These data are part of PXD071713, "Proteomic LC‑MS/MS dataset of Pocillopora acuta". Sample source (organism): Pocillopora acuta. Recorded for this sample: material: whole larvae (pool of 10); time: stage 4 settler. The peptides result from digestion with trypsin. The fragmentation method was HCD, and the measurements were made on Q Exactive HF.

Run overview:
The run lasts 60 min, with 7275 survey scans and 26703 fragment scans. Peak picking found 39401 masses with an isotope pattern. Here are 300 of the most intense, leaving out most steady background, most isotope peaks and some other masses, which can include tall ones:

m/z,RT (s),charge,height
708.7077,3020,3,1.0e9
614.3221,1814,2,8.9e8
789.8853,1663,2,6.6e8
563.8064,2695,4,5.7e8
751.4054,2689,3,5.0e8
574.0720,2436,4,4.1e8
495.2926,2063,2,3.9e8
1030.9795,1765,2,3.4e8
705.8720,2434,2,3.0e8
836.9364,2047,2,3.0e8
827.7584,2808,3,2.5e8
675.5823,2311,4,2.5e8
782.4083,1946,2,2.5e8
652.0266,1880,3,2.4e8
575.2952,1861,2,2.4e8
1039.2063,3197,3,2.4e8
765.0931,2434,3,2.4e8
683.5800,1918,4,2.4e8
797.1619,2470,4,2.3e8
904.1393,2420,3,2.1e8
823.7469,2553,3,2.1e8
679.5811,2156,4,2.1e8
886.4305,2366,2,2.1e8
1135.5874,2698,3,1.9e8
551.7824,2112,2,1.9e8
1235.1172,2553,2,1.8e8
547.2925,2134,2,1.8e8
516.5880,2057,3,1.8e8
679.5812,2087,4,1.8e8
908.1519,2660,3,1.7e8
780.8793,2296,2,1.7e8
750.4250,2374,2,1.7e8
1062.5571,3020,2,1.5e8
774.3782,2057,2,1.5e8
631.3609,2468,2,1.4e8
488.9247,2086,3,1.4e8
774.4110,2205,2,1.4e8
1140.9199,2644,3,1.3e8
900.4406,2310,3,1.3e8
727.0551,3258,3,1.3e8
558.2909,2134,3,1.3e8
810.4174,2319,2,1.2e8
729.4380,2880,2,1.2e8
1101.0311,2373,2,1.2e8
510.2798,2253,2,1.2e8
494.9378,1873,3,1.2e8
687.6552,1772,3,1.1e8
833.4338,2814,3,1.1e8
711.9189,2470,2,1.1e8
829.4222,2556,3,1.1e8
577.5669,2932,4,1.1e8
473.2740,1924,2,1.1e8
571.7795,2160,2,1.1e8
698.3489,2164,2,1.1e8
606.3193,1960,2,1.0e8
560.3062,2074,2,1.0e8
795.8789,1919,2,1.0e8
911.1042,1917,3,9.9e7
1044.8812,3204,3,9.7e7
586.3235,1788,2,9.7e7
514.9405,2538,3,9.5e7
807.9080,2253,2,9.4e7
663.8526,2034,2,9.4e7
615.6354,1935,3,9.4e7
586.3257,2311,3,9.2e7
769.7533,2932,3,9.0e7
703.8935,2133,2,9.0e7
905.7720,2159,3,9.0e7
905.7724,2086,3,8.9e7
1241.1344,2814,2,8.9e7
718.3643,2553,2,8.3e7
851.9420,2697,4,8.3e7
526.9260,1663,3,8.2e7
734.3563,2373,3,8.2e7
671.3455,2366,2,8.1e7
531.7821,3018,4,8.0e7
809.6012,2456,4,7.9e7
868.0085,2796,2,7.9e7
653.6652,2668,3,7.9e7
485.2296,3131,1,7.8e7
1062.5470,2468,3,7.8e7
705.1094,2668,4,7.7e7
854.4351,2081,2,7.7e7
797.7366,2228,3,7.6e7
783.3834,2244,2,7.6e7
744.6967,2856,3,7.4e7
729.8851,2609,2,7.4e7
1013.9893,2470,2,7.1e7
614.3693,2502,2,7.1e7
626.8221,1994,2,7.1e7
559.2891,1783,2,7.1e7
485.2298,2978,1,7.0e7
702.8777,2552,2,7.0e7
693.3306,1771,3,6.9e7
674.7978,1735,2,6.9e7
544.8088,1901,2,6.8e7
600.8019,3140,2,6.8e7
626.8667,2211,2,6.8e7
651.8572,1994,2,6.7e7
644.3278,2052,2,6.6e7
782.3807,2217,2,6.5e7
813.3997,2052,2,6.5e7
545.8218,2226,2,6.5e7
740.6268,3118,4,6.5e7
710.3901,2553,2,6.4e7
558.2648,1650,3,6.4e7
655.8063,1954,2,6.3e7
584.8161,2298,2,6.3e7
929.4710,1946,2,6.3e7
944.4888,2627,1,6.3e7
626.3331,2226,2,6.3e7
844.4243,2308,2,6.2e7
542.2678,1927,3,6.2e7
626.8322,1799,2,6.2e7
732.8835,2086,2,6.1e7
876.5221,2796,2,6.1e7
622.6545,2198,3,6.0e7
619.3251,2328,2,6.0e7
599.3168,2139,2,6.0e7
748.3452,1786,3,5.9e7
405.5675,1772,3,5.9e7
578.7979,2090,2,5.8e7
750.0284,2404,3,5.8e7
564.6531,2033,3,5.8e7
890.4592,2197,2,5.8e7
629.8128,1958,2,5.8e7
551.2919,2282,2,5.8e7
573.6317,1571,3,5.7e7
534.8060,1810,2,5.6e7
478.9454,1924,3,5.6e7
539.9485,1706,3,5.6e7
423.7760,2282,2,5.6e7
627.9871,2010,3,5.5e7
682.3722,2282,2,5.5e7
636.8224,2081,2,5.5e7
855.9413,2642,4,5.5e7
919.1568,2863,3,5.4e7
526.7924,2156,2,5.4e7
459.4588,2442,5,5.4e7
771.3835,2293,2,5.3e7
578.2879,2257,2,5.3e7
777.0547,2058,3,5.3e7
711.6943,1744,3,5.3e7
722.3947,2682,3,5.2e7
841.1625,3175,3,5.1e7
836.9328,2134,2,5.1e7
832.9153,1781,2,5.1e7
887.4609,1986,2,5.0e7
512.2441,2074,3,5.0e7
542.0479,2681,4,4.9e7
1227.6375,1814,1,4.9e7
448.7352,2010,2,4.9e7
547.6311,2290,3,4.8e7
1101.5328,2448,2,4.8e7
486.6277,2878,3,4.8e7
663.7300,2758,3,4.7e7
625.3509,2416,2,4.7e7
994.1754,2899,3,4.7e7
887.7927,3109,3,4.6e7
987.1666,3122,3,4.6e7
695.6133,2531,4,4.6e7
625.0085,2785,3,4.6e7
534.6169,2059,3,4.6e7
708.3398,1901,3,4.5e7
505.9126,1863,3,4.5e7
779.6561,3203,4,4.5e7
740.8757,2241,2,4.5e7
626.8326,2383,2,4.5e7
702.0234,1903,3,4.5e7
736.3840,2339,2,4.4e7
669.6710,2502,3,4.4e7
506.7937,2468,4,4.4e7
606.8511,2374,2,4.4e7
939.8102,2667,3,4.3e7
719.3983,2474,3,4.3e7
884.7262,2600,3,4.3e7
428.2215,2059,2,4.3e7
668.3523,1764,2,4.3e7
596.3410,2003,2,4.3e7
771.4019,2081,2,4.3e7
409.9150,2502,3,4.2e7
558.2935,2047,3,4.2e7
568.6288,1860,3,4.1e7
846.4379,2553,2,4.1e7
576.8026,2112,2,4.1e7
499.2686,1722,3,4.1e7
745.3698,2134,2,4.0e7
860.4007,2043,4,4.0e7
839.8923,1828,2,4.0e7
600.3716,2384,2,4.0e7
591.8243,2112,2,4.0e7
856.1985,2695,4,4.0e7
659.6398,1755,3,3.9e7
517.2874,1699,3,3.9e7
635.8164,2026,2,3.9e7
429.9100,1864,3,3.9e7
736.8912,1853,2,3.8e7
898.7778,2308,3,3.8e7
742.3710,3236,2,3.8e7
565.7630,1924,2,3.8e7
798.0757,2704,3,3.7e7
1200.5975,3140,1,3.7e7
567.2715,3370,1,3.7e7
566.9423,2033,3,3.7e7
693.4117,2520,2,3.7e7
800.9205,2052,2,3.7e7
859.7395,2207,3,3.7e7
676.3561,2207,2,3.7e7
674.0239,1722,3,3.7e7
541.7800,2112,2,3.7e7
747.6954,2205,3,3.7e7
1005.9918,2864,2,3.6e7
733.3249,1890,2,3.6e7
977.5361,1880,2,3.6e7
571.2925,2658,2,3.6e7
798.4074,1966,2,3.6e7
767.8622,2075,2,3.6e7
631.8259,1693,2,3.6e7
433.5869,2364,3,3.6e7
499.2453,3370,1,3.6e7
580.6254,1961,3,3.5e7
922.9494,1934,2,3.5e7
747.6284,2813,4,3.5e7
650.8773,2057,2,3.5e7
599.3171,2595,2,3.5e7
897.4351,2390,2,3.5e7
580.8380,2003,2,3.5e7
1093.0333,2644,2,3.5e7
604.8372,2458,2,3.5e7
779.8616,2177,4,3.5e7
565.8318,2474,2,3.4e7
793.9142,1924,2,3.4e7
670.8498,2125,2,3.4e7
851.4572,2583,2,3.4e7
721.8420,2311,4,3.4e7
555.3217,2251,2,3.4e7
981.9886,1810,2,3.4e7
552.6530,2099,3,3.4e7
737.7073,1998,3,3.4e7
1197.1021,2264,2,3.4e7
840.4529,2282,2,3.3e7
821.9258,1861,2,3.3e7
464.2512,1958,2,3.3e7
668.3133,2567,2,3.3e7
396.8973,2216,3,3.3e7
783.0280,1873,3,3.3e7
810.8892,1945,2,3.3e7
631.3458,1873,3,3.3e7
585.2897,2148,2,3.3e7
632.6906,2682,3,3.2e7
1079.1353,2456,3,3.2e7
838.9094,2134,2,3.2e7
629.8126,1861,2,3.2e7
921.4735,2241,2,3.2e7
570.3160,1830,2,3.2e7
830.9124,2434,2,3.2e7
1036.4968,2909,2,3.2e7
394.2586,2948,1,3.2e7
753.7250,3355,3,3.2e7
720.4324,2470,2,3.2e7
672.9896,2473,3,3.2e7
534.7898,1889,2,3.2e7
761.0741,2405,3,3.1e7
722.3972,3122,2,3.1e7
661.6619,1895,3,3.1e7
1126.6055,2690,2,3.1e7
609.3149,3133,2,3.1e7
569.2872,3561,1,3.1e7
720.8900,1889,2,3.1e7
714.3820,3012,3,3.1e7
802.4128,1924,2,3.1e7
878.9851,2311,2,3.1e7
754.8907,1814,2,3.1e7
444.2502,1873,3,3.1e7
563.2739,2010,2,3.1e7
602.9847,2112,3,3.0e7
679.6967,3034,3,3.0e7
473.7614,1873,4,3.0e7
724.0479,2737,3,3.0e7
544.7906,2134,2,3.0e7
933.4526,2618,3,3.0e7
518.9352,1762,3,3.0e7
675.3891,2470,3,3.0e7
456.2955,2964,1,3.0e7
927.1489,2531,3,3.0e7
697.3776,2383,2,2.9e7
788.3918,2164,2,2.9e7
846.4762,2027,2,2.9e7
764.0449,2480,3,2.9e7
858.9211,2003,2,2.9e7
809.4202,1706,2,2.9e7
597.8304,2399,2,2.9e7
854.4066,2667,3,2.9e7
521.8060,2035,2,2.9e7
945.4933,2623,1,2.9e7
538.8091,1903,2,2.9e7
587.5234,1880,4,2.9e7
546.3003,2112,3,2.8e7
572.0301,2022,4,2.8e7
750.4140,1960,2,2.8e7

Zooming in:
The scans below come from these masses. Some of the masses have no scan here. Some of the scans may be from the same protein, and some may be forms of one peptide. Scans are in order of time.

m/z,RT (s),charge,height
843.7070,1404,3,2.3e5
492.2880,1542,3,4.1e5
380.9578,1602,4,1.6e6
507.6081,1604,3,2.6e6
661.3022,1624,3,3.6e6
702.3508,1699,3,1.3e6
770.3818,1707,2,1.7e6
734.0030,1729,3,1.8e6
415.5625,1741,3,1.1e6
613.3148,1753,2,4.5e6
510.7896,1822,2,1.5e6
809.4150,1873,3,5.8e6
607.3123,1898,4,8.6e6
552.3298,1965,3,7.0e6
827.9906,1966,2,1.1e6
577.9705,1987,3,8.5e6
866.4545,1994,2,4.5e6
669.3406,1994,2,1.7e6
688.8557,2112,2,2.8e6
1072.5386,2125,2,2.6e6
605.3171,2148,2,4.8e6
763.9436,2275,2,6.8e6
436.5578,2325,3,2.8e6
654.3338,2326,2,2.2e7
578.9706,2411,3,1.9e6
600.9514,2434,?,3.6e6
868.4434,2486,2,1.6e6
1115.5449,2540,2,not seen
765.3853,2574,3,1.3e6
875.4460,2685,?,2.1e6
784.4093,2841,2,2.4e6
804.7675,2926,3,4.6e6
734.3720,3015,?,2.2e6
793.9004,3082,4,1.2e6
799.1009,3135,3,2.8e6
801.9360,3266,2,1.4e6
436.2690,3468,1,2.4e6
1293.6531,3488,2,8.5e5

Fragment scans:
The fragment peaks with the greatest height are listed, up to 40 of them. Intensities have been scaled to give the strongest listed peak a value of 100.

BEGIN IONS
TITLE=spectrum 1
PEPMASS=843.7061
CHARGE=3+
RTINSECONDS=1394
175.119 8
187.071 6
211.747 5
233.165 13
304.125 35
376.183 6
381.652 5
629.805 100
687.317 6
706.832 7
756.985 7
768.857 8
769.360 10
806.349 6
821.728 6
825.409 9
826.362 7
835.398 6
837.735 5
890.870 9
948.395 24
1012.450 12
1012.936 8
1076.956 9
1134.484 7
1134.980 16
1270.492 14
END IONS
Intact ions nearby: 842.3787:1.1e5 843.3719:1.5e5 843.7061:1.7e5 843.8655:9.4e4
Possible identities:
- LFDEKDEDYDPQERDEEISR as its M+1 isotope | 99%
Assignments:
175.12: y1
629.81: y10^2
687.32: y11^2
768.86: y12^2
826.36: y13^2
1012.45: y16^2
1076.96: y17^2
1134.48: y18^2
376.18: b3
1270.49: b10
890.87: b14^2
948.40: b15^2
1012.94: b16^2
233.17: a2
769.36: y12^2 M+1
1134.98: y18^2 M+1

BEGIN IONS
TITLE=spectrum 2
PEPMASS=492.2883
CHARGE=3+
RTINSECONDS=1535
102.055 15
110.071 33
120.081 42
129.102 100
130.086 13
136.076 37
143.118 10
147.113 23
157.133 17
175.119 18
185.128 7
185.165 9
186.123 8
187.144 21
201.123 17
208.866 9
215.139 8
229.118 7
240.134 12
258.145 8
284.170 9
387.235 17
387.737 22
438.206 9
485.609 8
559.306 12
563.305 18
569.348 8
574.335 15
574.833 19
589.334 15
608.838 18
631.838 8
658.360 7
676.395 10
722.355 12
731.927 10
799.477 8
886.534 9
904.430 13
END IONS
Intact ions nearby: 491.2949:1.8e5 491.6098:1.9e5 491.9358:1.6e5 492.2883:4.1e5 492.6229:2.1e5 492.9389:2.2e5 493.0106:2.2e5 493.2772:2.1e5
Possible identities:
- ALEKFPLLAAHHK | 99%
Assignments:
147.11: y1
284.17: y2
563.31: y5
676.40: y6
886.53: y8
185.13: b2
589.33: b5
799.48: b7
129.10: y1-H2O
130.09: y1-NH3
157.13: a2
102.06: imm(E)
110.07: imm(H)
120.08: imm(F)

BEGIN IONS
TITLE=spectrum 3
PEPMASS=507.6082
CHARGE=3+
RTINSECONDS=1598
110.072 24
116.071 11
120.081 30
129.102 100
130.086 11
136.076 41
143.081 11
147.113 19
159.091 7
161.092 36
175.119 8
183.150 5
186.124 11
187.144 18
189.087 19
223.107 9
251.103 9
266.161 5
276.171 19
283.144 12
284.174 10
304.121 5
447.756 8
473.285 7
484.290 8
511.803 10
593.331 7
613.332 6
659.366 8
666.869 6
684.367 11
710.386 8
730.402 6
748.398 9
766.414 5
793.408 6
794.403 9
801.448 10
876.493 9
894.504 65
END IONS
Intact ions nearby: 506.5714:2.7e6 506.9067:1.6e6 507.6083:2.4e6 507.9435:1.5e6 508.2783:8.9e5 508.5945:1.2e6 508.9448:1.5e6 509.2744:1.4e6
Possible identities:
- TSYFKPLAESLHK | 99%
Assignments:
147.11: y1
284.17: y2
484.29: y4
613.33: y5
684.37: y6
894.50: y8
447.76: y8^2
511.80: y9^2
666.87: y11^2
710.39: y12^2
189.09: b2
129.10: y1-H2O
130.09: y1-NH3
266.16: y2-H2O
876.49: y8-H2O
161.09: a2
223.11: internal SY-CO
251.10: internal SY
276.17: internal FK
110.07: imm(H)
120.08: imm(F)
136.08: imm(Y)

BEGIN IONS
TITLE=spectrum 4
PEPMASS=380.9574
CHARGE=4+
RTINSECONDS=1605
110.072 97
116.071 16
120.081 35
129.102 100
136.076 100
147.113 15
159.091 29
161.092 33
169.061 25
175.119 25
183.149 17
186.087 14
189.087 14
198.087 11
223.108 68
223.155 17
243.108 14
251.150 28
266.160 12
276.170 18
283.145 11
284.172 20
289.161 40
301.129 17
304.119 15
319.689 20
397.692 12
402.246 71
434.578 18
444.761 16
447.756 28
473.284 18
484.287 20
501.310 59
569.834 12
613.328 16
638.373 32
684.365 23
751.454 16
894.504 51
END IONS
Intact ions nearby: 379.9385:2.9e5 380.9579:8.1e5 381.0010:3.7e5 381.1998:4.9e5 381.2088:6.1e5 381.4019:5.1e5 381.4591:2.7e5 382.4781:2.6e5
Same neutral mass as scan 3, in a different charge state and at about the same time. The peaks in common include that scan's b2, y1, y2, y4, y5, y6, y8 and y8^2.
Possible identities:
- TSYFKPLAESLHK | 99%
Assignments:
147.11: y1
284.17: y2
484.29: y4
613.33: y5
684.37: y6
894.50: y8
447.76: y8^2
189.09: b2
129.10: y1-H2O
266.16: y2-H2O
161.09: a2
110.07: imm(H)
120.08: imm(F)
136.08: imm(Y)

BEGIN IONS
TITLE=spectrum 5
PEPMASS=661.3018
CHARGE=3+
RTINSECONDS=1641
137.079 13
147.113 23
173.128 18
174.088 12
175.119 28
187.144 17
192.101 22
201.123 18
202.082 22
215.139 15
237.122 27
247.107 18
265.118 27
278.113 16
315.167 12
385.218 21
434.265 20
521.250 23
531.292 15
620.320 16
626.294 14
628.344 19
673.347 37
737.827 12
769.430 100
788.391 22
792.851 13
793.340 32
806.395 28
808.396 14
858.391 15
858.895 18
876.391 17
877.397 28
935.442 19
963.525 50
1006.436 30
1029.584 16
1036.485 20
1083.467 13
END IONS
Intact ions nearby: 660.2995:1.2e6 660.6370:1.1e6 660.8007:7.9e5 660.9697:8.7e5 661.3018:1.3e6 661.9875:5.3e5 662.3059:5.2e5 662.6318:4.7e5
Possible identities:
- YTIQDEGHTEWVSC(+57.02)VR as its M+2 isotope | 98%
Assignments:
175.12: y1
521.25: y4
620.32: y5
806.40: y6
935.44: y7
1036.49: y8
737.83: y12^2
858.39: y14^2
265.12: b2
788.39: y6-H2O
792.85: y13-H2O^2
793.34: y13-NH3^2
247.11: b2-H2O
237.12: a2
858.90: y14^2 M+1

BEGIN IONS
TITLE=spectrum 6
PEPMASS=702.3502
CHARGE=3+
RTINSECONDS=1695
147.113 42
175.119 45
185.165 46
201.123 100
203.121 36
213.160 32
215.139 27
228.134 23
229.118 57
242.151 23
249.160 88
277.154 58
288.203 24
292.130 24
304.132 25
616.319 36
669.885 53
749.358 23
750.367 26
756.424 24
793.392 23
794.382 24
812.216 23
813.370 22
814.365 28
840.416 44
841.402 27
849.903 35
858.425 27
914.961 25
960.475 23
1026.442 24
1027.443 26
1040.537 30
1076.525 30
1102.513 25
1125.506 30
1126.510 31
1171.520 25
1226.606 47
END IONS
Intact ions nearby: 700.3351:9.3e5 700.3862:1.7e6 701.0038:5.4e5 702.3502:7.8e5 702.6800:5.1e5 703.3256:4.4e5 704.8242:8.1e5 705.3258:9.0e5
Possible identities:
- LYIQLDEKDEEIQNQAR | 90%
Assignments:
175.12: y1
616.32: y5
1102.51: y9
794.38: y13^2
858.43: y14^2
914.96: y15^2
277.15: b2
840.42: y7-H2O
841.40: y7-NH3
849.90: y14-NH3^2
249.16: a2

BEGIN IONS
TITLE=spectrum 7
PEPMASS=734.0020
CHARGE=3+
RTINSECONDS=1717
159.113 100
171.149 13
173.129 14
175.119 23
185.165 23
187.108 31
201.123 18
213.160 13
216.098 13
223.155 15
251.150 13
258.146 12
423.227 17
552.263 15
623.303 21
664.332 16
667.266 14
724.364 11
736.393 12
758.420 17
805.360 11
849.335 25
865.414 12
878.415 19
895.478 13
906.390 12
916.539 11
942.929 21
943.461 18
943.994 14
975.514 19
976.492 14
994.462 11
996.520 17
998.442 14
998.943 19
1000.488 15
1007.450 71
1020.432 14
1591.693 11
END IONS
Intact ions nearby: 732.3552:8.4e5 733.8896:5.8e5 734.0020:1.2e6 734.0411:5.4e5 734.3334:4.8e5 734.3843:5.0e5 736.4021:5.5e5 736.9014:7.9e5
Possible identities:
- SVEEERPYTDEELAEFEK | 99%
Assignments:
423.23: y3
552.26: y4
623.30: y5
736.39: y6
865.41: y7
994.46: y8
878.42: y14^2
942.93: y15^2
1007.45: y16^2
187.11: b2
258.15: y2-H2O
805.36: y13-NH3^2
998.44: y16-H2O^2
998.94: y16-NH3^2
159.11: a2

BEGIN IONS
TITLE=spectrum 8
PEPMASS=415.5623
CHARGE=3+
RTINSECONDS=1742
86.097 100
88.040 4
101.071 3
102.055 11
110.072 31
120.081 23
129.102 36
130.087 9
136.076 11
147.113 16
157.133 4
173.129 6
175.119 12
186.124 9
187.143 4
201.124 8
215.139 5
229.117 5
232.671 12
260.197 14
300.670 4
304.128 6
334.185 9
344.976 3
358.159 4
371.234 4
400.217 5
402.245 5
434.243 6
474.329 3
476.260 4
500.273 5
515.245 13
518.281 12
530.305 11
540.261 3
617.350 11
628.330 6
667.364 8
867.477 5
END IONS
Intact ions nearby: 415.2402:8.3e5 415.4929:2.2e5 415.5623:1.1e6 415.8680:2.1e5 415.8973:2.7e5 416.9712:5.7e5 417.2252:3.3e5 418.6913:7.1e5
Possible identities:
- KKNEQVSHFK | 85%
- TAVELNDELLK | 10%
Assignments for the first candidate:
147.11: y1
518.28: y4
617.35: y5
129.10: b2^2
371.23: b3
186.12: b3^2
628.33: b5
476.26: b8^2
130.09: y1-NH3
101.07: imm(Q)
102.06: imm(E)
110.07: imm(H)
120.08: imm(F)

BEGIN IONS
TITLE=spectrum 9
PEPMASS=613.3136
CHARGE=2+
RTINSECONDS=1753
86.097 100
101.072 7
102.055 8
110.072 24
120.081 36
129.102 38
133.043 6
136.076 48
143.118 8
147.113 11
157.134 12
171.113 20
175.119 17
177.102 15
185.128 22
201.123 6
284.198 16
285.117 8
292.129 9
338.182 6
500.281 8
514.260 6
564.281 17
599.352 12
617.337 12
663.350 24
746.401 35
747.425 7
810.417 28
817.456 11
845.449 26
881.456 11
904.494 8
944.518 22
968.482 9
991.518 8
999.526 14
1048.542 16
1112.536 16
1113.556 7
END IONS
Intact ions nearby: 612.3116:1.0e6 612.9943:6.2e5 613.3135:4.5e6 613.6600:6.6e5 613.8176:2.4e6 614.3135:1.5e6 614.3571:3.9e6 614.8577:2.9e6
Possible identities:
- IGSSAFVEM(+15.99)IR | 99%
Assignments:
175.12: y1
564.28: y4
663.35: y5
810.42: y6
881.46: y7
968.48: y8
1112.54: y10
171.11: b2
500.28: y4-CH4SO
599.35: y5-CH4SO
817.46: y7-CH4SO
904.49: y8-CH4SO
991.52: y9-CH4SO
1048.54: y10-CH4SO
143.12: a2
86.10: imm(L/I)
102.06: imm(E)
120.08: imm(F)

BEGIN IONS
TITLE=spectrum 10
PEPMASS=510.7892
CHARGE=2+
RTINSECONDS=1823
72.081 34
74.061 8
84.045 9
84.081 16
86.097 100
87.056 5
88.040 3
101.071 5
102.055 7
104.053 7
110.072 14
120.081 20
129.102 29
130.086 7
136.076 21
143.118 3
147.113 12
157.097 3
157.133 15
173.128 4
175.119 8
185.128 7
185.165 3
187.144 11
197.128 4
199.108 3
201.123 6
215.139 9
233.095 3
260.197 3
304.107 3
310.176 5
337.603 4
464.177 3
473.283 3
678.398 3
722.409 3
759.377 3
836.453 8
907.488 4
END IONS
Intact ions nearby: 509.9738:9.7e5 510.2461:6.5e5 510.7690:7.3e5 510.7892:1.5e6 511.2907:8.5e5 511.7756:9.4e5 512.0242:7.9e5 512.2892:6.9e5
Possible identities:
- LANYDALLK | 99%
Assignments:
147.11: y1
260.20: y2
722.41: y6
836.45: y7
907.49: y8
185.13: b2
129.10: y1-H2O
130.09: y1-NH3
157.13: a2
464.18: internal ANYD
84.08: imm(K-NH3)
86.10: imm(L/I)
87.06: imm(N)
88.04: imm(D)
136.08: imm(Y)

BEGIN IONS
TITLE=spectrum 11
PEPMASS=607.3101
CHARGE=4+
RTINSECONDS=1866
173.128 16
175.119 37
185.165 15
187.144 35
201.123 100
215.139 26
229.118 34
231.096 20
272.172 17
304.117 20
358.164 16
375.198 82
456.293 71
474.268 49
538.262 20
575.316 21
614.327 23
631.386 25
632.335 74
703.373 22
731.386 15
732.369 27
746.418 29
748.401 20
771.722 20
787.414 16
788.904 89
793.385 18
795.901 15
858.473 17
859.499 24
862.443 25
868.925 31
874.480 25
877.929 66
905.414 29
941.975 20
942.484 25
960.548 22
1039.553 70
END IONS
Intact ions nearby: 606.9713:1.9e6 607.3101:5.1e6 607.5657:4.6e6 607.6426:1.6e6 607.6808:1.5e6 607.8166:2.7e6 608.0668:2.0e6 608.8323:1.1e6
Possible identities:
- ITTEVKPFRPYEDFAGTVAER | 90%
Assignments:
175.12: y1
375.20: y3
474.27: y4
575.32: y5
632.34: y6
703.37: y7
877.93: y15^2
941.98: y16^2
771.72: y20^3
215.14: b2
731.39: b12^2
788.90: b13^2
862.44: b14^2
614.33: y6-H2O
868.93: y15-H2O^2
187.14: a2
173.13: internal TV-CO
201.12: internal TV
229.12: internal EV
231.10: internal TE
942.48: y16^2 M+1

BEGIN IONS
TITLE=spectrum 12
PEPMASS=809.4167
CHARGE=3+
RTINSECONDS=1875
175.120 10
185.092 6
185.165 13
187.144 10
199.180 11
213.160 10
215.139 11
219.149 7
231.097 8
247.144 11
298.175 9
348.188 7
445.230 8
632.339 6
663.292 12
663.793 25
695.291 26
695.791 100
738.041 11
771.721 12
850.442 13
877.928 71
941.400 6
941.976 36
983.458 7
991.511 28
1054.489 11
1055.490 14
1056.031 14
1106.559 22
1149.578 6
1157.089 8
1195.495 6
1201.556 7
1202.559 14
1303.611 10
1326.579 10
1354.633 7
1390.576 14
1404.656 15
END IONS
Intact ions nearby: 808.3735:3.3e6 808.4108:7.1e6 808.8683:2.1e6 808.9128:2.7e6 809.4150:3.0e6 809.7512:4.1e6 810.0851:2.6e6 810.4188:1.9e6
Same neutral mass as scan 11, at another charge and at about the same time. Recurring here: scan 11's b2, y1, y6, y15^2, y16^2 and y20^3.
Possible identities:
- ITTEVKPFRPYEDFAGTVAER | 99%
Assignments:
175.12: y1
632.34: y6
850.44: y8
1354.63: y12
877.93: y15^2
941.98: y16^2
991.51: y17^2
1056.03: y18^2
1106.56: y19^2
738.04: y19^3
1157.09: y20^2
771.72: y20^3
215.14: b2
445.23: b4
298.18: b3-H2O
187.14: a2

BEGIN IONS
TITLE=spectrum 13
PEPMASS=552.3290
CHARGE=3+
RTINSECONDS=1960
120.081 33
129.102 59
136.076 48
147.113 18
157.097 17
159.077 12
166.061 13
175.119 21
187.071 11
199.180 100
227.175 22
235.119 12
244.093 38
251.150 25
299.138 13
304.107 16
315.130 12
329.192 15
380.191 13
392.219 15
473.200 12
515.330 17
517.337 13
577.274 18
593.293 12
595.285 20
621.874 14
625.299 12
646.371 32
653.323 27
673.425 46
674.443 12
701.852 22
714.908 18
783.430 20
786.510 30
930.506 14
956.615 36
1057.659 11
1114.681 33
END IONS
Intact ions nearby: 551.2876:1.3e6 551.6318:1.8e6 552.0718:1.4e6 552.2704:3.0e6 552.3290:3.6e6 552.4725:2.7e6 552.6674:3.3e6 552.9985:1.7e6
Possible identities:
- IIDAGAGTGLIGVELKK | 99%
Assignments:
147.11: y1
517.34: y4
673.43: y6
786.51: y7
956.62: y9
1057.66: y10
1114.68: y11
621.87: y13^2
714.91: y15^2
227.18: b2
129.10: y1-H2O
199.18: a2
244.09: internal DAG
315.13: internal DAGA

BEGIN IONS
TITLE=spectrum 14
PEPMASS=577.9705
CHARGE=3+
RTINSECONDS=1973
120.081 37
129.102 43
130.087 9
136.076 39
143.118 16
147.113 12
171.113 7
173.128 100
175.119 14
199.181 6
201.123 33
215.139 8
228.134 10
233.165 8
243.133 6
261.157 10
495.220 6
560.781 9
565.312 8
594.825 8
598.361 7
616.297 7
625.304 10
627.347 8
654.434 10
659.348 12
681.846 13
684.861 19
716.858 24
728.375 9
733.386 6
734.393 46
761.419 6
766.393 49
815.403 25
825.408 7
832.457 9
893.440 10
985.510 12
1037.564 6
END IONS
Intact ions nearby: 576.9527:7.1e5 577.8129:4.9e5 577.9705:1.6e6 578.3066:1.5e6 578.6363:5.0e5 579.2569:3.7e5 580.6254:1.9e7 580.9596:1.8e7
Possible identities:
- SIVDELRPDVISM(+15.99)GGK | 90%
Assignments:
147.11: y1
261.16: y3
495.22: y5
594.83: y11^2
659.35: y12^2
716.86: y13^2
766.39: y14^2
201.12: b2
129.10: y1-H2O
130.09: y1-NH3
627.35: y12-CH4SO^2
684.86: y13-CH4SO^2
734.39: y14-CH4SO^2
173.13: a2

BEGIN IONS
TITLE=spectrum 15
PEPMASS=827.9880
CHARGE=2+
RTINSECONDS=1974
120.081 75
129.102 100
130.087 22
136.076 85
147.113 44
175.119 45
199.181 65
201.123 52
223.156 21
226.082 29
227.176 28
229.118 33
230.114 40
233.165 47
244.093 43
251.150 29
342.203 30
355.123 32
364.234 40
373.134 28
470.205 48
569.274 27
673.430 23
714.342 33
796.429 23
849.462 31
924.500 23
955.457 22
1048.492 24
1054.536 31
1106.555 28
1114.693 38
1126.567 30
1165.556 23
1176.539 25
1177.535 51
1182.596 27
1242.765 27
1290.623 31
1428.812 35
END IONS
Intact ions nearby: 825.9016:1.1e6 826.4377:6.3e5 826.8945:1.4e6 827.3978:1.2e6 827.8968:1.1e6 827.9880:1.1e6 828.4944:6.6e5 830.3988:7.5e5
The same neutral mass as scan 13, at another charge and at about the same time. The peaks in common include scan 13's b2, y1, y6 and y11.
Possible identities:
- IIDAGAGTGLIGVELKK | 90%
Assignments:
147.11: y1
673.43: y6
1114.69: y11
1242.77: y13
1428.81: y15
227.18: b2
342.20: b3
129.10: y1-H2O
130.09: y1-NH3
199.18: a2
230.11: internal AGT
244.09: internal DAG

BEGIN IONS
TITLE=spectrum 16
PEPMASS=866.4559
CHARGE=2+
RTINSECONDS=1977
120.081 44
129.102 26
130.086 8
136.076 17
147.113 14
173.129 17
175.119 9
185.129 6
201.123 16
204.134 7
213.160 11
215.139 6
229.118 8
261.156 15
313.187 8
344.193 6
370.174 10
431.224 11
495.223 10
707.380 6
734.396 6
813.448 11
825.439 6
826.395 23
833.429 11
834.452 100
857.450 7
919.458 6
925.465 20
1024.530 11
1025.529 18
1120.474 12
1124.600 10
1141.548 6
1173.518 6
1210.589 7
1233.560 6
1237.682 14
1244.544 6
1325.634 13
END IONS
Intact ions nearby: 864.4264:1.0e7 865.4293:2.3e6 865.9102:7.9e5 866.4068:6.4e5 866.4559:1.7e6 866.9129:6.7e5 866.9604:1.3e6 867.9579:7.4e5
The same neutral mass as scan 14, at another charge and at about the same time. The peaks in common include that scan's b2, y1, y3 and y5.
Possible identities:
- SIVDELRPDVISM(+15.99)GGK | 90%
Assignments:
147.11: y1
204.13: y2
261.16: y3
495.22: y5
707.38: y7
919.46: y9
201.12: b2
813.45: b7
1025.53: b9
1124.60: b10
1237.68: b11
129.10: y1-H2O
130.09: y1-NH3
344.19: y4-CH4SO
431.22: y5-CH4SO
173.13: a2
834.45: prec-CH4SO^2
857.45: prec-H2O^2

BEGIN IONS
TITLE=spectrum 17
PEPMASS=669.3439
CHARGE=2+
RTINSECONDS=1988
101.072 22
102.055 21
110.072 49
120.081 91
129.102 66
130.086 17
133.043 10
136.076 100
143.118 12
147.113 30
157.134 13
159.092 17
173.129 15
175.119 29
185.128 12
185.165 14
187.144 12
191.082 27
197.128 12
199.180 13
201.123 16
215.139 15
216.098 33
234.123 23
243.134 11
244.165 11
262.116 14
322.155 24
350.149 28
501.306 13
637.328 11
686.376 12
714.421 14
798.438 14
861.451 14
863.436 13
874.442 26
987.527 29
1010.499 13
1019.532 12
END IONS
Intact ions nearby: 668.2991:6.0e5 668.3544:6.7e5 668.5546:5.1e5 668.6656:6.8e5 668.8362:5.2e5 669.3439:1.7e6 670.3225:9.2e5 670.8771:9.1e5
Possible identities:
- YWLC(+57.02)AAAGPSIK as its M+1 isotope | 85%
Assignments:
147.11: y1
501.31: y5
714.42: y8
874.44: y9
987.53: y10
350.15: b2
129.10: y1-H2O
130.09: y1-NH3
322.16: a2
133.04: imm(C(cam))
136.08: imm(Y)
159.09: imm(W)

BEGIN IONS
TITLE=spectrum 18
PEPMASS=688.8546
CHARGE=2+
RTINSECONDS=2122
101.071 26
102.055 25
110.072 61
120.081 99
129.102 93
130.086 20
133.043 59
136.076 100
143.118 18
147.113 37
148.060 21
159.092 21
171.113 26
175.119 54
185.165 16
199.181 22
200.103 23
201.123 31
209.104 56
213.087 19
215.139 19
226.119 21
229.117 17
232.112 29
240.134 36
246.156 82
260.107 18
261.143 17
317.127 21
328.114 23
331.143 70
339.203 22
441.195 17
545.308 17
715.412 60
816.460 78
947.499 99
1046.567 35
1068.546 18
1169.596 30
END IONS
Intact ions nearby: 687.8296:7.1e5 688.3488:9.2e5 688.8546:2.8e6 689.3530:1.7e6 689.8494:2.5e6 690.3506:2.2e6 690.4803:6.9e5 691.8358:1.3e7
Possible identities:
- IGC(+57.02)VMTGLIADAR | 99%
Assignments:
175.12: y1
246.16: y2
545.31: y5
715.41: y7
816.46: y8
947.50: y9
1046.57: y10
171.11: b2
331.14: b3
143.12: a2
317.13: internal GC(+57.02)V
133.04: imm(C(cam))

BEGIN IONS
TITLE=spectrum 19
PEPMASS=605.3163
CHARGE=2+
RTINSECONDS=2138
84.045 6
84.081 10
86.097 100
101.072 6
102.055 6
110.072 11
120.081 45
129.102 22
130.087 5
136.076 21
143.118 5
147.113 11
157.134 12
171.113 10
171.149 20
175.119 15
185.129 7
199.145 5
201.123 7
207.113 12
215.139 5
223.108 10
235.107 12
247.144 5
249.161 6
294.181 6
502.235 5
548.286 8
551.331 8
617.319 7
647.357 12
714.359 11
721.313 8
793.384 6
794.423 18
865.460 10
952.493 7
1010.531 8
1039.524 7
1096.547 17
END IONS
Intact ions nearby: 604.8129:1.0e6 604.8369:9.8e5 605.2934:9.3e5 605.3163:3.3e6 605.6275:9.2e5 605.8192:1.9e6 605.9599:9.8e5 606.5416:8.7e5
Relative to scan 9, the neutral mass is about 15.99 Da lighter. Recurring here: scan 9's b2 and y1. Shifted by that mass: that scan's y4 to 548.29, y5 to 647.36, y6 to 794.42, y7 to 865.46, y8 to 952.49.
Possible identities:
- IGSSAFVEMIR | 99%
Assignments:
175.12: y1
548.29: y4
647.36: y5
794.42: y6
865.46: y7
952.49: y8
1039.52: y9
1096.55: y10
171.11: b2
143.12: a2
247.14: internal FV
84.05: imm(E-H2O)
86.10: imm(L/I)
102.06: imm(E)
120.08: imm(F)

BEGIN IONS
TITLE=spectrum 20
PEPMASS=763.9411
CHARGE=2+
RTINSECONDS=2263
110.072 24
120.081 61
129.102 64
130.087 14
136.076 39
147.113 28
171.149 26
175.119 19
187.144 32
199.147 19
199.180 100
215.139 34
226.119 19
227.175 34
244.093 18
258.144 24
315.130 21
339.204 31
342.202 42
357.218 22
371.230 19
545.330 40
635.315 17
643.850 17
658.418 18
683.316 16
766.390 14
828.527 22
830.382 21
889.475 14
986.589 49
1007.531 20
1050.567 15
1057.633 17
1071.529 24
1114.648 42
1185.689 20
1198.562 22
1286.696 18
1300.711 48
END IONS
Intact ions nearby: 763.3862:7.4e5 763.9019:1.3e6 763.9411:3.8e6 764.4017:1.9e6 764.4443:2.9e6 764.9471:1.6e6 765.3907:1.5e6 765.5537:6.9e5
Against scan 15, the neutral mass is about 128.09 Da lighter. Recurring here: scan 15's b2, b3 and y1. Moved by the same mass: scan 15's y6 to 545.33 (y5 here), y11 to 986.59 (y10 here), y13 to 1114.65 (y12 here), y15 to 1300.71 (y14 here).
Possible identities:
- IIDAGAGTGLIGVELK | 99%
Assignments:
147.11: y1
545.33: y5
658.42: y6
828.53: y8
986.59: y10
1057.63: y11
1114.65: y12
1185.69: y13
1300.71: y14
227.18: b2
342.20: b3
129.10: y1-H2O
130.09: y1-NH3
371.23: y3-H2O
199.18: a2
244.09: internal DAG
315.13: internal DAGA

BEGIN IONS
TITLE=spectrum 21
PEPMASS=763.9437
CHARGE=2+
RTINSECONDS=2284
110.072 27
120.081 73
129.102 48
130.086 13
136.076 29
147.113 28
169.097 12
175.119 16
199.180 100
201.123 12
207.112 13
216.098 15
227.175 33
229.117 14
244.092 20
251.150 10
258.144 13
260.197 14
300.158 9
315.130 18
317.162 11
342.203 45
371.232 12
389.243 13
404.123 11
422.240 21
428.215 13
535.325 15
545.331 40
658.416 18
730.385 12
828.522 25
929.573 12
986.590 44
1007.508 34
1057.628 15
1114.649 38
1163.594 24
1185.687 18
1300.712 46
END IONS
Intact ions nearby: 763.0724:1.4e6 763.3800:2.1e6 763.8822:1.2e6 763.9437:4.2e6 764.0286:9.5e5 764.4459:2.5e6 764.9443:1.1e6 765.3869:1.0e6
Same precursor as scan 20 and at about the same time. Shared peaks include that scan's y5, y6, y8, y10, y11, y12, y13 and y14.
Possible identities:
- IIDAGAGTGLIGVELK | 99%
Assignments:
147.11: y1
260.20: y2
389.24: y3
545.33: y5
658.42: y6
828.52: y8
929.57: y9
986.59: y10
1057.63: y11
1114.65: y12
1185.69: y13
1300.71: y14
227.18: b2
342.20: b3
129.10: y1-H2O
130.09: y1-NH3
371.23: y3-H2O
199.18: a2
201.12: internal ID-CO
216.10: internal GTG
229.12: internal ID
244.09: internal DAG
300.16: internal IDA
315.13: internal DAGA

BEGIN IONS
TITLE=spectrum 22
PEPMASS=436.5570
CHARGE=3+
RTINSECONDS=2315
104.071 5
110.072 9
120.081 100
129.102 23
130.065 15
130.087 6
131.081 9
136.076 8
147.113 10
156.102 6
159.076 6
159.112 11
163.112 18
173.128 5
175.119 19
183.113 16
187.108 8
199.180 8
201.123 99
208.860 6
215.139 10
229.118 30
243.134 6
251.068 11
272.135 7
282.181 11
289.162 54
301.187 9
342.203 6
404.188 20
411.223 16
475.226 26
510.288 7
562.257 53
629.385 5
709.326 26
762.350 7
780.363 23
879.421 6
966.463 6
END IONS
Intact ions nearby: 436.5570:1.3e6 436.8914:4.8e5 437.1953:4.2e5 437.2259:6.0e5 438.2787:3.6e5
Possible identities:
- DILSVAFSADNR | 99%
Assignments:
175.12: y1
289.16: y2
404.19: y3
475.23: y4
562.26: y5
709.33: y6
780.36: y7
966.46: y9
229.12: b2
342.20: b3
272.14: y2-NH3
762.35: y7-H2O
411.22: b4-H2O
510.29: b5-H2O
201.12: a2
131.08: internal SA-CO
159.08: internal SA
159.11: internal SV-CO
187.11: internal SV
120.08: imm(F)

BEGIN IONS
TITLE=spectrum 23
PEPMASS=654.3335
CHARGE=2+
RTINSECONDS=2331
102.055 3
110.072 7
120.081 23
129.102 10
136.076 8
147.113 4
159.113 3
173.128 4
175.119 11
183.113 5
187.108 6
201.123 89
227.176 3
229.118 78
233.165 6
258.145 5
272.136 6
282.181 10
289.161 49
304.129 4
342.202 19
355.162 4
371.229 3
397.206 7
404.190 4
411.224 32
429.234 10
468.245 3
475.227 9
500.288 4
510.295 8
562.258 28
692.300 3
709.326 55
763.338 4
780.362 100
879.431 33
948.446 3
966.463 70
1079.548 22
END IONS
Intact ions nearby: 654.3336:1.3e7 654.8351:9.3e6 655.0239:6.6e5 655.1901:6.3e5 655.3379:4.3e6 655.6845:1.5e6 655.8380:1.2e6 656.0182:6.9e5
The same neutral mass as scan 22, at another charge and at about the same time. Shared peaks include that scan's y1, y2, y3, y4, y5, y6, y7 and y9.
Possible identities:
- DILSVAFSADNR | 99%
Assignments:
175.12: y1
289.16: y2
404.19: y3
475.23: y4
562.26: y5
709.33: y6
780.36: y7
879.43: y8
966.46: y9
1079.55: y10
229.12: b2
342.20: b3
429.23: b4
272.14: y2-NH3
692.30: y6-NH3
763.34: y7-NH3
948.45: y9-H2O
411.22: b4-H2O
510.30: b5-H2O
201.12: a2
159.11: internal SV-CO
187.11: internal SV
227.18: internal IL
258.15: internal SVA
371.23: internal LSVA
120.08: imm(F)

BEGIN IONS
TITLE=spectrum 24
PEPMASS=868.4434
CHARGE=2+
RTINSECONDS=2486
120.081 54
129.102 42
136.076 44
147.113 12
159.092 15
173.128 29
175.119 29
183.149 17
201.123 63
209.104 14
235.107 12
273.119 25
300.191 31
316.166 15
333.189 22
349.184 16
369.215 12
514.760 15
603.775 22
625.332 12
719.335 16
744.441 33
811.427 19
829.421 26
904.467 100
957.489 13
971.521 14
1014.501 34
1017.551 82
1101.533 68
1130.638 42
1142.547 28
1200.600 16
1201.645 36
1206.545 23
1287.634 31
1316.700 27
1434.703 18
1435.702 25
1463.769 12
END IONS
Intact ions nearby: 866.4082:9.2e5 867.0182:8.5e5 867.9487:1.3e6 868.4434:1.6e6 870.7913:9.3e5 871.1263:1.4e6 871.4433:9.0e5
Possible identities:
- SGQFDALIC(+57.02)GGALITGR | 65%
- SGQFDALIC(+57.02)GGALLTGR | 35%
Assignments for the first candidate:
175.12: y1
333.19: y3
744.44: y8
904.47: y9
1017.55: y10
1130.64: y11
1316.70: y13
1463.77: y14
273.12: b3
719.34: b7
316.17: y3-NH3
120.08: imm(F)
Probable second peptide in the scan: SLVFSVSGQGFYLSSR/2 at m/z 867.45, with b2 201.12, b3 300.19, y3 349.18, y5 625.33, y7 829.42, y9 1014.50, y10 1101.53, y11 1200.60, y12 1287.63, y13 1434.70

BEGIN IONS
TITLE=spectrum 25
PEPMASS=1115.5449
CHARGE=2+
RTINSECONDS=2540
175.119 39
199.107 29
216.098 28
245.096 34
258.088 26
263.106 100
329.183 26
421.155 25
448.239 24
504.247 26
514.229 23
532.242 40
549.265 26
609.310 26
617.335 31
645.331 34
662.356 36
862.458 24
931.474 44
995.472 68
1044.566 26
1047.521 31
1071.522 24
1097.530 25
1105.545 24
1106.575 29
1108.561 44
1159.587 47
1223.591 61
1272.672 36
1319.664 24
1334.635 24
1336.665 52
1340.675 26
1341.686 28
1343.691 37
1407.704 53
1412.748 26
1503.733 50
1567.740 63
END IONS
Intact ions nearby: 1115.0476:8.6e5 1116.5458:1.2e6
Possible identities:
- LGYTNLC(+57.02)ALDISAEM(+15.99)LTEAK as its M+1 isotope | 90%
Assignments:
448.24: y4
995.47: y9
1108.56: y10
1223.59: y11
1336.67: y12
1407.70: y13
1567.74: y14
549.27: b5
662.36: b6
329.18: y3-H2O
931.47: y9-CH4SO
1159.59: y11-CH4SO
1272.67: y12-CH4SO
1319.66: y12-NH3
532.24: b5-NH3
645.33: b6-NH3
1503.73: b14-H2O
216.10: internal TN

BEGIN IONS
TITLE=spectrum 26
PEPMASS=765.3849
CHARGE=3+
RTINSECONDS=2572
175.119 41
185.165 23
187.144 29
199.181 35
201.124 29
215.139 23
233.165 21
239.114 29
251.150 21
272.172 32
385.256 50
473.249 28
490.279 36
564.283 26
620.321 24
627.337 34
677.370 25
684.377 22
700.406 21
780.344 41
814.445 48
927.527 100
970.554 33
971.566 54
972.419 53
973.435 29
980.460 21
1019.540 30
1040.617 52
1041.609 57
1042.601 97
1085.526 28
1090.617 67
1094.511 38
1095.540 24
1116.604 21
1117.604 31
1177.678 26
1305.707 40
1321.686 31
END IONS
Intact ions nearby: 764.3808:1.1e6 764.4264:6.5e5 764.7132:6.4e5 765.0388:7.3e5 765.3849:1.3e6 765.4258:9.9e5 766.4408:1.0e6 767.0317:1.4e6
Possible identities:
- HLYTLDGGDILNSLC(+57.02)FSPNR as its M+2 isotope | 90%
Assignments:
175.12: y1
473.25: y4
620.32: y5
780.34: y6
980.46: y8
1094.51: y9
251.15: b2
1085.53: b10

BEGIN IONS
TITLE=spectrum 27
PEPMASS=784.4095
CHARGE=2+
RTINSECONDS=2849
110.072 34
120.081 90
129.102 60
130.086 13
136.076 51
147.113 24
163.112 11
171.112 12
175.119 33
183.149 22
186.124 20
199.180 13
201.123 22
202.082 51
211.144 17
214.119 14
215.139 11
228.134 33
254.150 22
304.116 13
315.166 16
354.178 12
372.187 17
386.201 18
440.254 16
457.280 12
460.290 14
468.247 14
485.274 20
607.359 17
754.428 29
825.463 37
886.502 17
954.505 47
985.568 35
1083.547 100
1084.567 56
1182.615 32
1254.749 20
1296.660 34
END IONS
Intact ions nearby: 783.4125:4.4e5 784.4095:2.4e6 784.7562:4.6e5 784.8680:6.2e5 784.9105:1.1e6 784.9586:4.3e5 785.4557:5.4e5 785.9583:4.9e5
Possible identities:
- ASINVEEAFFTLAR | 99%
Assignments:
175.12: y1
460.29: y4
607.36: y5
754.43: y6
825.46: y7
954.51: y8
1083.55: y9
1182.62: y10
1296.66: y11
386.20: b4
485.27: b5
254.15: b3-H2O
468.25: b5-NH3
457.28: a5
186.12: internal NV-CO
201.12: internal SI
214.12: internal NV
215.14: internal TL
228.13: internal IN
120.08: imm(F)
Probable second peptide in the scan: SNIGLVVDNLANIVK/2 at m/z 784.95, with y1 147.11, b2 202.08, b3 315.17, b4 372.19, y8 886.50, y9 985.57, y12 1254.75

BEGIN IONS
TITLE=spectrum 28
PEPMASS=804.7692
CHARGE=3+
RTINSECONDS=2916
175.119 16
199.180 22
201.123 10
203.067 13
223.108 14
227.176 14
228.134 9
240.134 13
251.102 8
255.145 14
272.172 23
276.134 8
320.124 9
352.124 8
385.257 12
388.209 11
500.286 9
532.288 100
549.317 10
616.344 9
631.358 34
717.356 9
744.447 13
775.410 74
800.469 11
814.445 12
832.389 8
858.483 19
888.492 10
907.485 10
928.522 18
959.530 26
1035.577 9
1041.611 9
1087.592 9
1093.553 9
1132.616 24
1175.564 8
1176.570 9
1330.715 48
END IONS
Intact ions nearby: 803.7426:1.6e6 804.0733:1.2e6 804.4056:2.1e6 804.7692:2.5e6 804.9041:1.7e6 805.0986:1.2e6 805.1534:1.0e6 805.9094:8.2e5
Possible identities:
- ILM(+15.99)GFFVEKPTPFIPEFLNR as its M+1 isotope | 90%
Assignments:
175.12: y1
549.32: y4
775.41: y6
388.21: y6^2
888.49: y7
1132.62: y9
1330.72: y11
227.18: b2
532.29: y4-NH3
199.18: a2
228.13: internal LN

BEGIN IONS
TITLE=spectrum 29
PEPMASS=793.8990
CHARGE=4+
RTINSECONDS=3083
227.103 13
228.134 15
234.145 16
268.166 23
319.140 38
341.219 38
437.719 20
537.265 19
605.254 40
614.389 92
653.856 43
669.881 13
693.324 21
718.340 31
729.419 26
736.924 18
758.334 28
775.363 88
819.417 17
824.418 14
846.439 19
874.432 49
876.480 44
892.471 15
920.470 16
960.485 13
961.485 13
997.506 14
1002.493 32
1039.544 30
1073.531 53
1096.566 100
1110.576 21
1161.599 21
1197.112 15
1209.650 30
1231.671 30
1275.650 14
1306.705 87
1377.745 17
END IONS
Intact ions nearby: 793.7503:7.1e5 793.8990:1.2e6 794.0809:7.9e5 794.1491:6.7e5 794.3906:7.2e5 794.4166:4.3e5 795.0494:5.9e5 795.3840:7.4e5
Possible identities:
- NGFFGVSAATGGLADDHDVLSFITHSLTPPK as its M+1 isotope | 60%
Assignments:
341.22: y3
961.49: y17^2
1110.58: y21^2
1275.65: y25^2
319.14: b3
1209.65: y11-H2O
1073.53: y20-NH3^2

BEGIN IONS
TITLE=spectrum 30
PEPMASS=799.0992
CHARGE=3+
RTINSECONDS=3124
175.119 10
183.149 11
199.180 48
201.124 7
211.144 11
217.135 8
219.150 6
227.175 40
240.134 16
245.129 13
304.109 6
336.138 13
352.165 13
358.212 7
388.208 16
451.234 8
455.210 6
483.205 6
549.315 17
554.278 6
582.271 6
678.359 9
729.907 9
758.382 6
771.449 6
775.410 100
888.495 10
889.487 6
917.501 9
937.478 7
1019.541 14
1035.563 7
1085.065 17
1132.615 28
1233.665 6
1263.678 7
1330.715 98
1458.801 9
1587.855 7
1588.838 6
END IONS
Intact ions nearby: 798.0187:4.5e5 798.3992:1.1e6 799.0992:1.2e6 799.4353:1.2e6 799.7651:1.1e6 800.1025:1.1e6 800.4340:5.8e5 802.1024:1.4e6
Possible identities:
- ILMGFFVEKPTPFIPEFLNR | 99%
Assignments:
175.12: y1
549.32: y4
678.36: y5
775.41: y6
388.21: y6^2
888.50: y7
1035.56: y8
1132.62: y9
1233.67: y10
1330.72: y11
1458.80: y12
729.91: y12^2
1587.86: y13
917.50: y15^2
1019.54: y17^2
1085.07: y18^2
227.18: b2
358.21: b3
937.48: b8
1263.68: b11
758.38: y6-NH3
199.18: a2
183.15: internal IP-CO
211.14: internal IP
217.14: internal PF-CO
245.13: internal PF
336.14: internal MGF
352.17: internal GFF
451.23: internal GFFV
483.21: internal MGFF

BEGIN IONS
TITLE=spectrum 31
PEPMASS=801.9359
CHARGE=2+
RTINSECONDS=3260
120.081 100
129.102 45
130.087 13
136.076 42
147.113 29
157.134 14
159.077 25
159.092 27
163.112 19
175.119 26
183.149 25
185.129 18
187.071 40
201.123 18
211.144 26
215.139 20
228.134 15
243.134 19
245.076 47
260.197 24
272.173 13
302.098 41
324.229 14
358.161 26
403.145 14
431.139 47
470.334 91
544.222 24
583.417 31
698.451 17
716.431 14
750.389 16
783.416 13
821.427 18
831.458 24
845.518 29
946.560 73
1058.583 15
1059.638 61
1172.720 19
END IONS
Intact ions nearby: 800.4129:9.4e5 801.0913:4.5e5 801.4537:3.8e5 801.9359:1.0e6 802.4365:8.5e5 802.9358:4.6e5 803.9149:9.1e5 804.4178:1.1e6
Possible identities:
- DADELLTFDLPILK | 99%
Assignments:
147.11: y1
260.20: y2
470.33: y4
583.42: y5
698.45: y6
845.52: y7
946.56: y8
1059.64: y9
1172.72: y10
187.07: b2
302.10: b3
431.14: b4
544.22: b5
129.10: y1-H2O
130.09: y1-NH3
159.08: a2
403.15: a4
183.15: internal LP-CO
211.14: internal LP
215.14: internal LT
243.13: internal EL
245.08: internal DE
324.23: internal LPI
358.16: internal DEL
120.08: imm(F)

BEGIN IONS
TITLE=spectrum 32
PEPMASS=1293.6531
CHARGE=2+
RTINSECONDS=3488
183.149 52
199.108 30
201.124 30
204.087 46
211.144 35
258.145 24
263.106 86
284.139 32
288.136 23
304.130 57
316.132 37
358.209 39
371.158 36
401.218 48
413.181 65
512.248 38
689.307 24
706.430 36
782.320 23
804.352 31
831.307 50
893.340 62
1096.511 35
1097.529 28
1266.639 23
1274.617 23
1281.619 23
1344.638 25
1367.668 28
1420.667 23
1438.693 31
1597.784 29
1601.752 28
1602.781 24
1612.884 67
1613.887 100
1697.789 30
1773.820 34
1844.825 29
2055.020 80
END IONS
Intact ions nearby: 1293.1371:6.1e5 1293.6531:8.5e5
Possible identities:
- LGFTLPIAGDYATGIFFIDTDPNK | 90%
Assignments:
358.21: y3
689.31: y6
1096.51: y9
1266.64: y11
1367.67: y12
1438.69: y13
1601.75: y14
1773.82: y16
1844.83: y17
2055.02: y19
401.22: b4-H2O

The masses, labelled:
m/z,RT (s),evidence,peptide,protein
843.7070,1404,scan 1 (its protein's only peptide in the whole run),LFDEKDEDYDPQERDEEISR as its M+1 isotope,EF-hand domain-containing protein (A0A3M6U831) (rests on one peptide)
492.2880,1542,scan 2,ALEKFPLLAAHHK,Glutathione transferase (A0A3M6TM82)
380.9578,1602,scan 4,TSYFKPLAESLHK,Methyltransferase domain-containing protein (A0A3M6TTP5)
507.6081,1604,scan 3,TSYFKPLAESLHK,Methyltransferase domain-containing protein (A0A3M6TTP5)
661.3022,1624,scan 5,YTIQDEGHTEWVSC(+57.02)VR as its M+2 isotope,Small ribosomal subunit protein RACK1 (A0A3M6UDV1)
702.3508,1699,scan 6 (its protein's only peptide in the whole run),LYIQLDEKDEEIQNQAR,Kinesin heavy chain (A0A3M6UUH2) (rests on one peptide)
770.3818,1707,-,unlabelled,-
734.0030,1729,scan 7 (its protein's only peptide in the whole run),SVEEERPYTDEELAEFEK,EF-hand domain-containing protein (A0A3M6U831) (rests on one peptide)
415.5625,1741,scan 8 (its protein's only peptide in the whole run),KKNEQVSHFK,DUF5641 domain-containing protein (A0A3M6TSQ1) (rests on one peptide)
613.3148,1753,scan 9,IGSSAFVEM(+15.99)IR,Methyltransferase domain-containing protein (A0A3M6TTP5)
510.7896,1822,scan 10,LANYDALLK,Glutathione transferase (A0A3M6TM82)
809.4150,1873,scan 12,ITTEVKPFRPYEDFAGTVAER,Uncharacterized protein (A0A3M6UJ47)
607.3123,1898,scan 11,ITTEVKPFRPYEDFAGTVAER,Uncharacterized protein (A0A3M6UJ47)
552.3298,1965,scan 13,IIDAGAGTGLIGVELKK,Methyltransferase domain-containing protein (A0A3M6TTP5)
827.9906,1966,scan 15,IIDAGAGTGLIGVELKK,Methyltransferase domain-containing protein (A0A3M6TTP5)
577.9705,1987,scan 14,SIVDELRPDVISM(+15.99)GGK,Small ribosomal subunit protein RACK1 (A0A3M6UDV1)
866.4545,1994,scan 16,SIVDELRPDVISM(+15.99)GGK,Small ribosomal subunit protein RACK1 (A0A3M6UDV1)
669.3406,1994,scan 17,YWLC(+57.02)AAAGPSIK as its M+1 isotope,Small ribosomal subunit protein RACK1 (A0A3M6UDV1)
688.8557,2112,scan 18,IGC(+57.02)VMTGLIADAR,Proteasome subunit alpha type (A0A3M6U8Y8)
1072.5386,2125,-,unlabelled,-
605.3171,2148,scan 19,IGSSAFVEMIR,Methyltransferase domain-containing protein (A0A3M6TTP5)
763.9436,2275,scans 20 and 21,IIDAGAGTGLIGVELK,Methyltransferase domain-containing protein (A0A3M6TTP5)
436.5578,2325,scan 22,DILSVAFSADNR,Small ribosomal subunit protein RACK1 (A0A3M6UDV1)
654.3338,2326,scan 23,DILSVAFSADNR,Small ribosomal subunit protein RACK1 (A0A3M6UDV1)
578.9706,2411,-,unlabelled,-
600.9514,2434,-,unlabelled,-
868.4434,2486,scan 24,SGQFDALIC(+57.02)GGALITGR (I or L uncertain),Methyltransferase domain-containing protein (A0A3M6TTP5)
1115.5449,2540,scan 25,LGYTNLC(+57.02)ALDISAEM(+15.99)LTEAK as its M+1 isotope,Methyltransferase domain-containing protein (A0A3M6TTP5)
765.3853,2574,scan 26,HLYTLDGGDILNSLC(+57.02)FSPNR as its M+2 isotope,Small ribosomal subunit protein RACK1 (A0A3M6UDV1)
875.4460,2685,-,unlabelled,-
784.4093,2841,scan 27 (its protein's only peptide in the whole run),ASINVEEAFFTLAR,Ras-related protein Rab-8A (A0A3M6U6G9) (rests on one peptide)
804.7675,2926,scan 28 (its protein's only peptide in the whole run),ILM(+15.99)GFFVEKPTPFIPEFLNR as its M+1 isotope,procollagen-lysine 5-dioxygenase (A0AAU9VSQ7) (rests on one peptide)
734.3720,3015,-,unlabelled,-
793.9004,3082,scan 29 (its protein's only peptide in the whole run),NGFFGVSAATGGLADDHDVLSFITHSLTPPK as its M+1 isotope (uncertain),"L-type lectin-like domain-containing protein (A0AAU9W3W3), if the peptide is right (rests on one peptide)"
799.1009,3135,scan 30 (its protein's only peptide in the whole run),ILMGFFVEKPTPFIPEFLNR,procollagen-lysine 5-dioxygenase (A0AAU9VSQ7) (rests on one peptide)
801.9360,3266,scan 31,DADELLTFDLPILK,Uncharacterized protein (A0A3M6UJ47)
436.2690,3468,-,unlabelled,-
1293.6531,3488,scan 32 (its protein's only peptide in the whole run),LGFTLPIAGDYATGIFFIDTDPNK,Glutamine amidotransferase type-2 domain-containing protein (A0A3M6TE10) (rests on one peptide)

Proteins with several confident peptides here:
- Scans 1 and 7: 2 peptides of EF-hand domain-containing protein (pdam_00008587, A0A3M6U831, Pocillopora damicornis). These scans cover residues 264-283 and 322-339 of its 405 residues.
- Scans 2 and 10: 2 peptides of Glutathione transferase (pdam_00025154, A0A3M6TM82, Pocillopora damicornis). These scans cover residues 133-141 and 223-235 of its 255 residues.
- Scans 3, 4, 9, 13, 15, 19, 20, 21, 24 and 25: 6 peptides of Methyltransferase domain-containing protein (pdam_00009195, A0A3M6TTP5, Pocillopora damicornis). These scans cover residues 50-62, 78-114 and 137-164 of its 179 residues.
- Scans 5, 14, 16, 17, 22, 23 and 26: 5 peptides of Small ribosomal subunit protein RACK1 (pdam_00018642, A0A3M6UDV1, Pocillopora damicornis). These scans cover residues 107-118, 140-155, 226-257 and 265-280 of its 315 residues.
- Scans 11, 12 and 31: 2 peptides of Uncharacterized protein (pdam_00014241, A0A3M6UJ47, Pocillopora damicornis). These scans cover residues 77-97 and 176-189 of its 216 residues.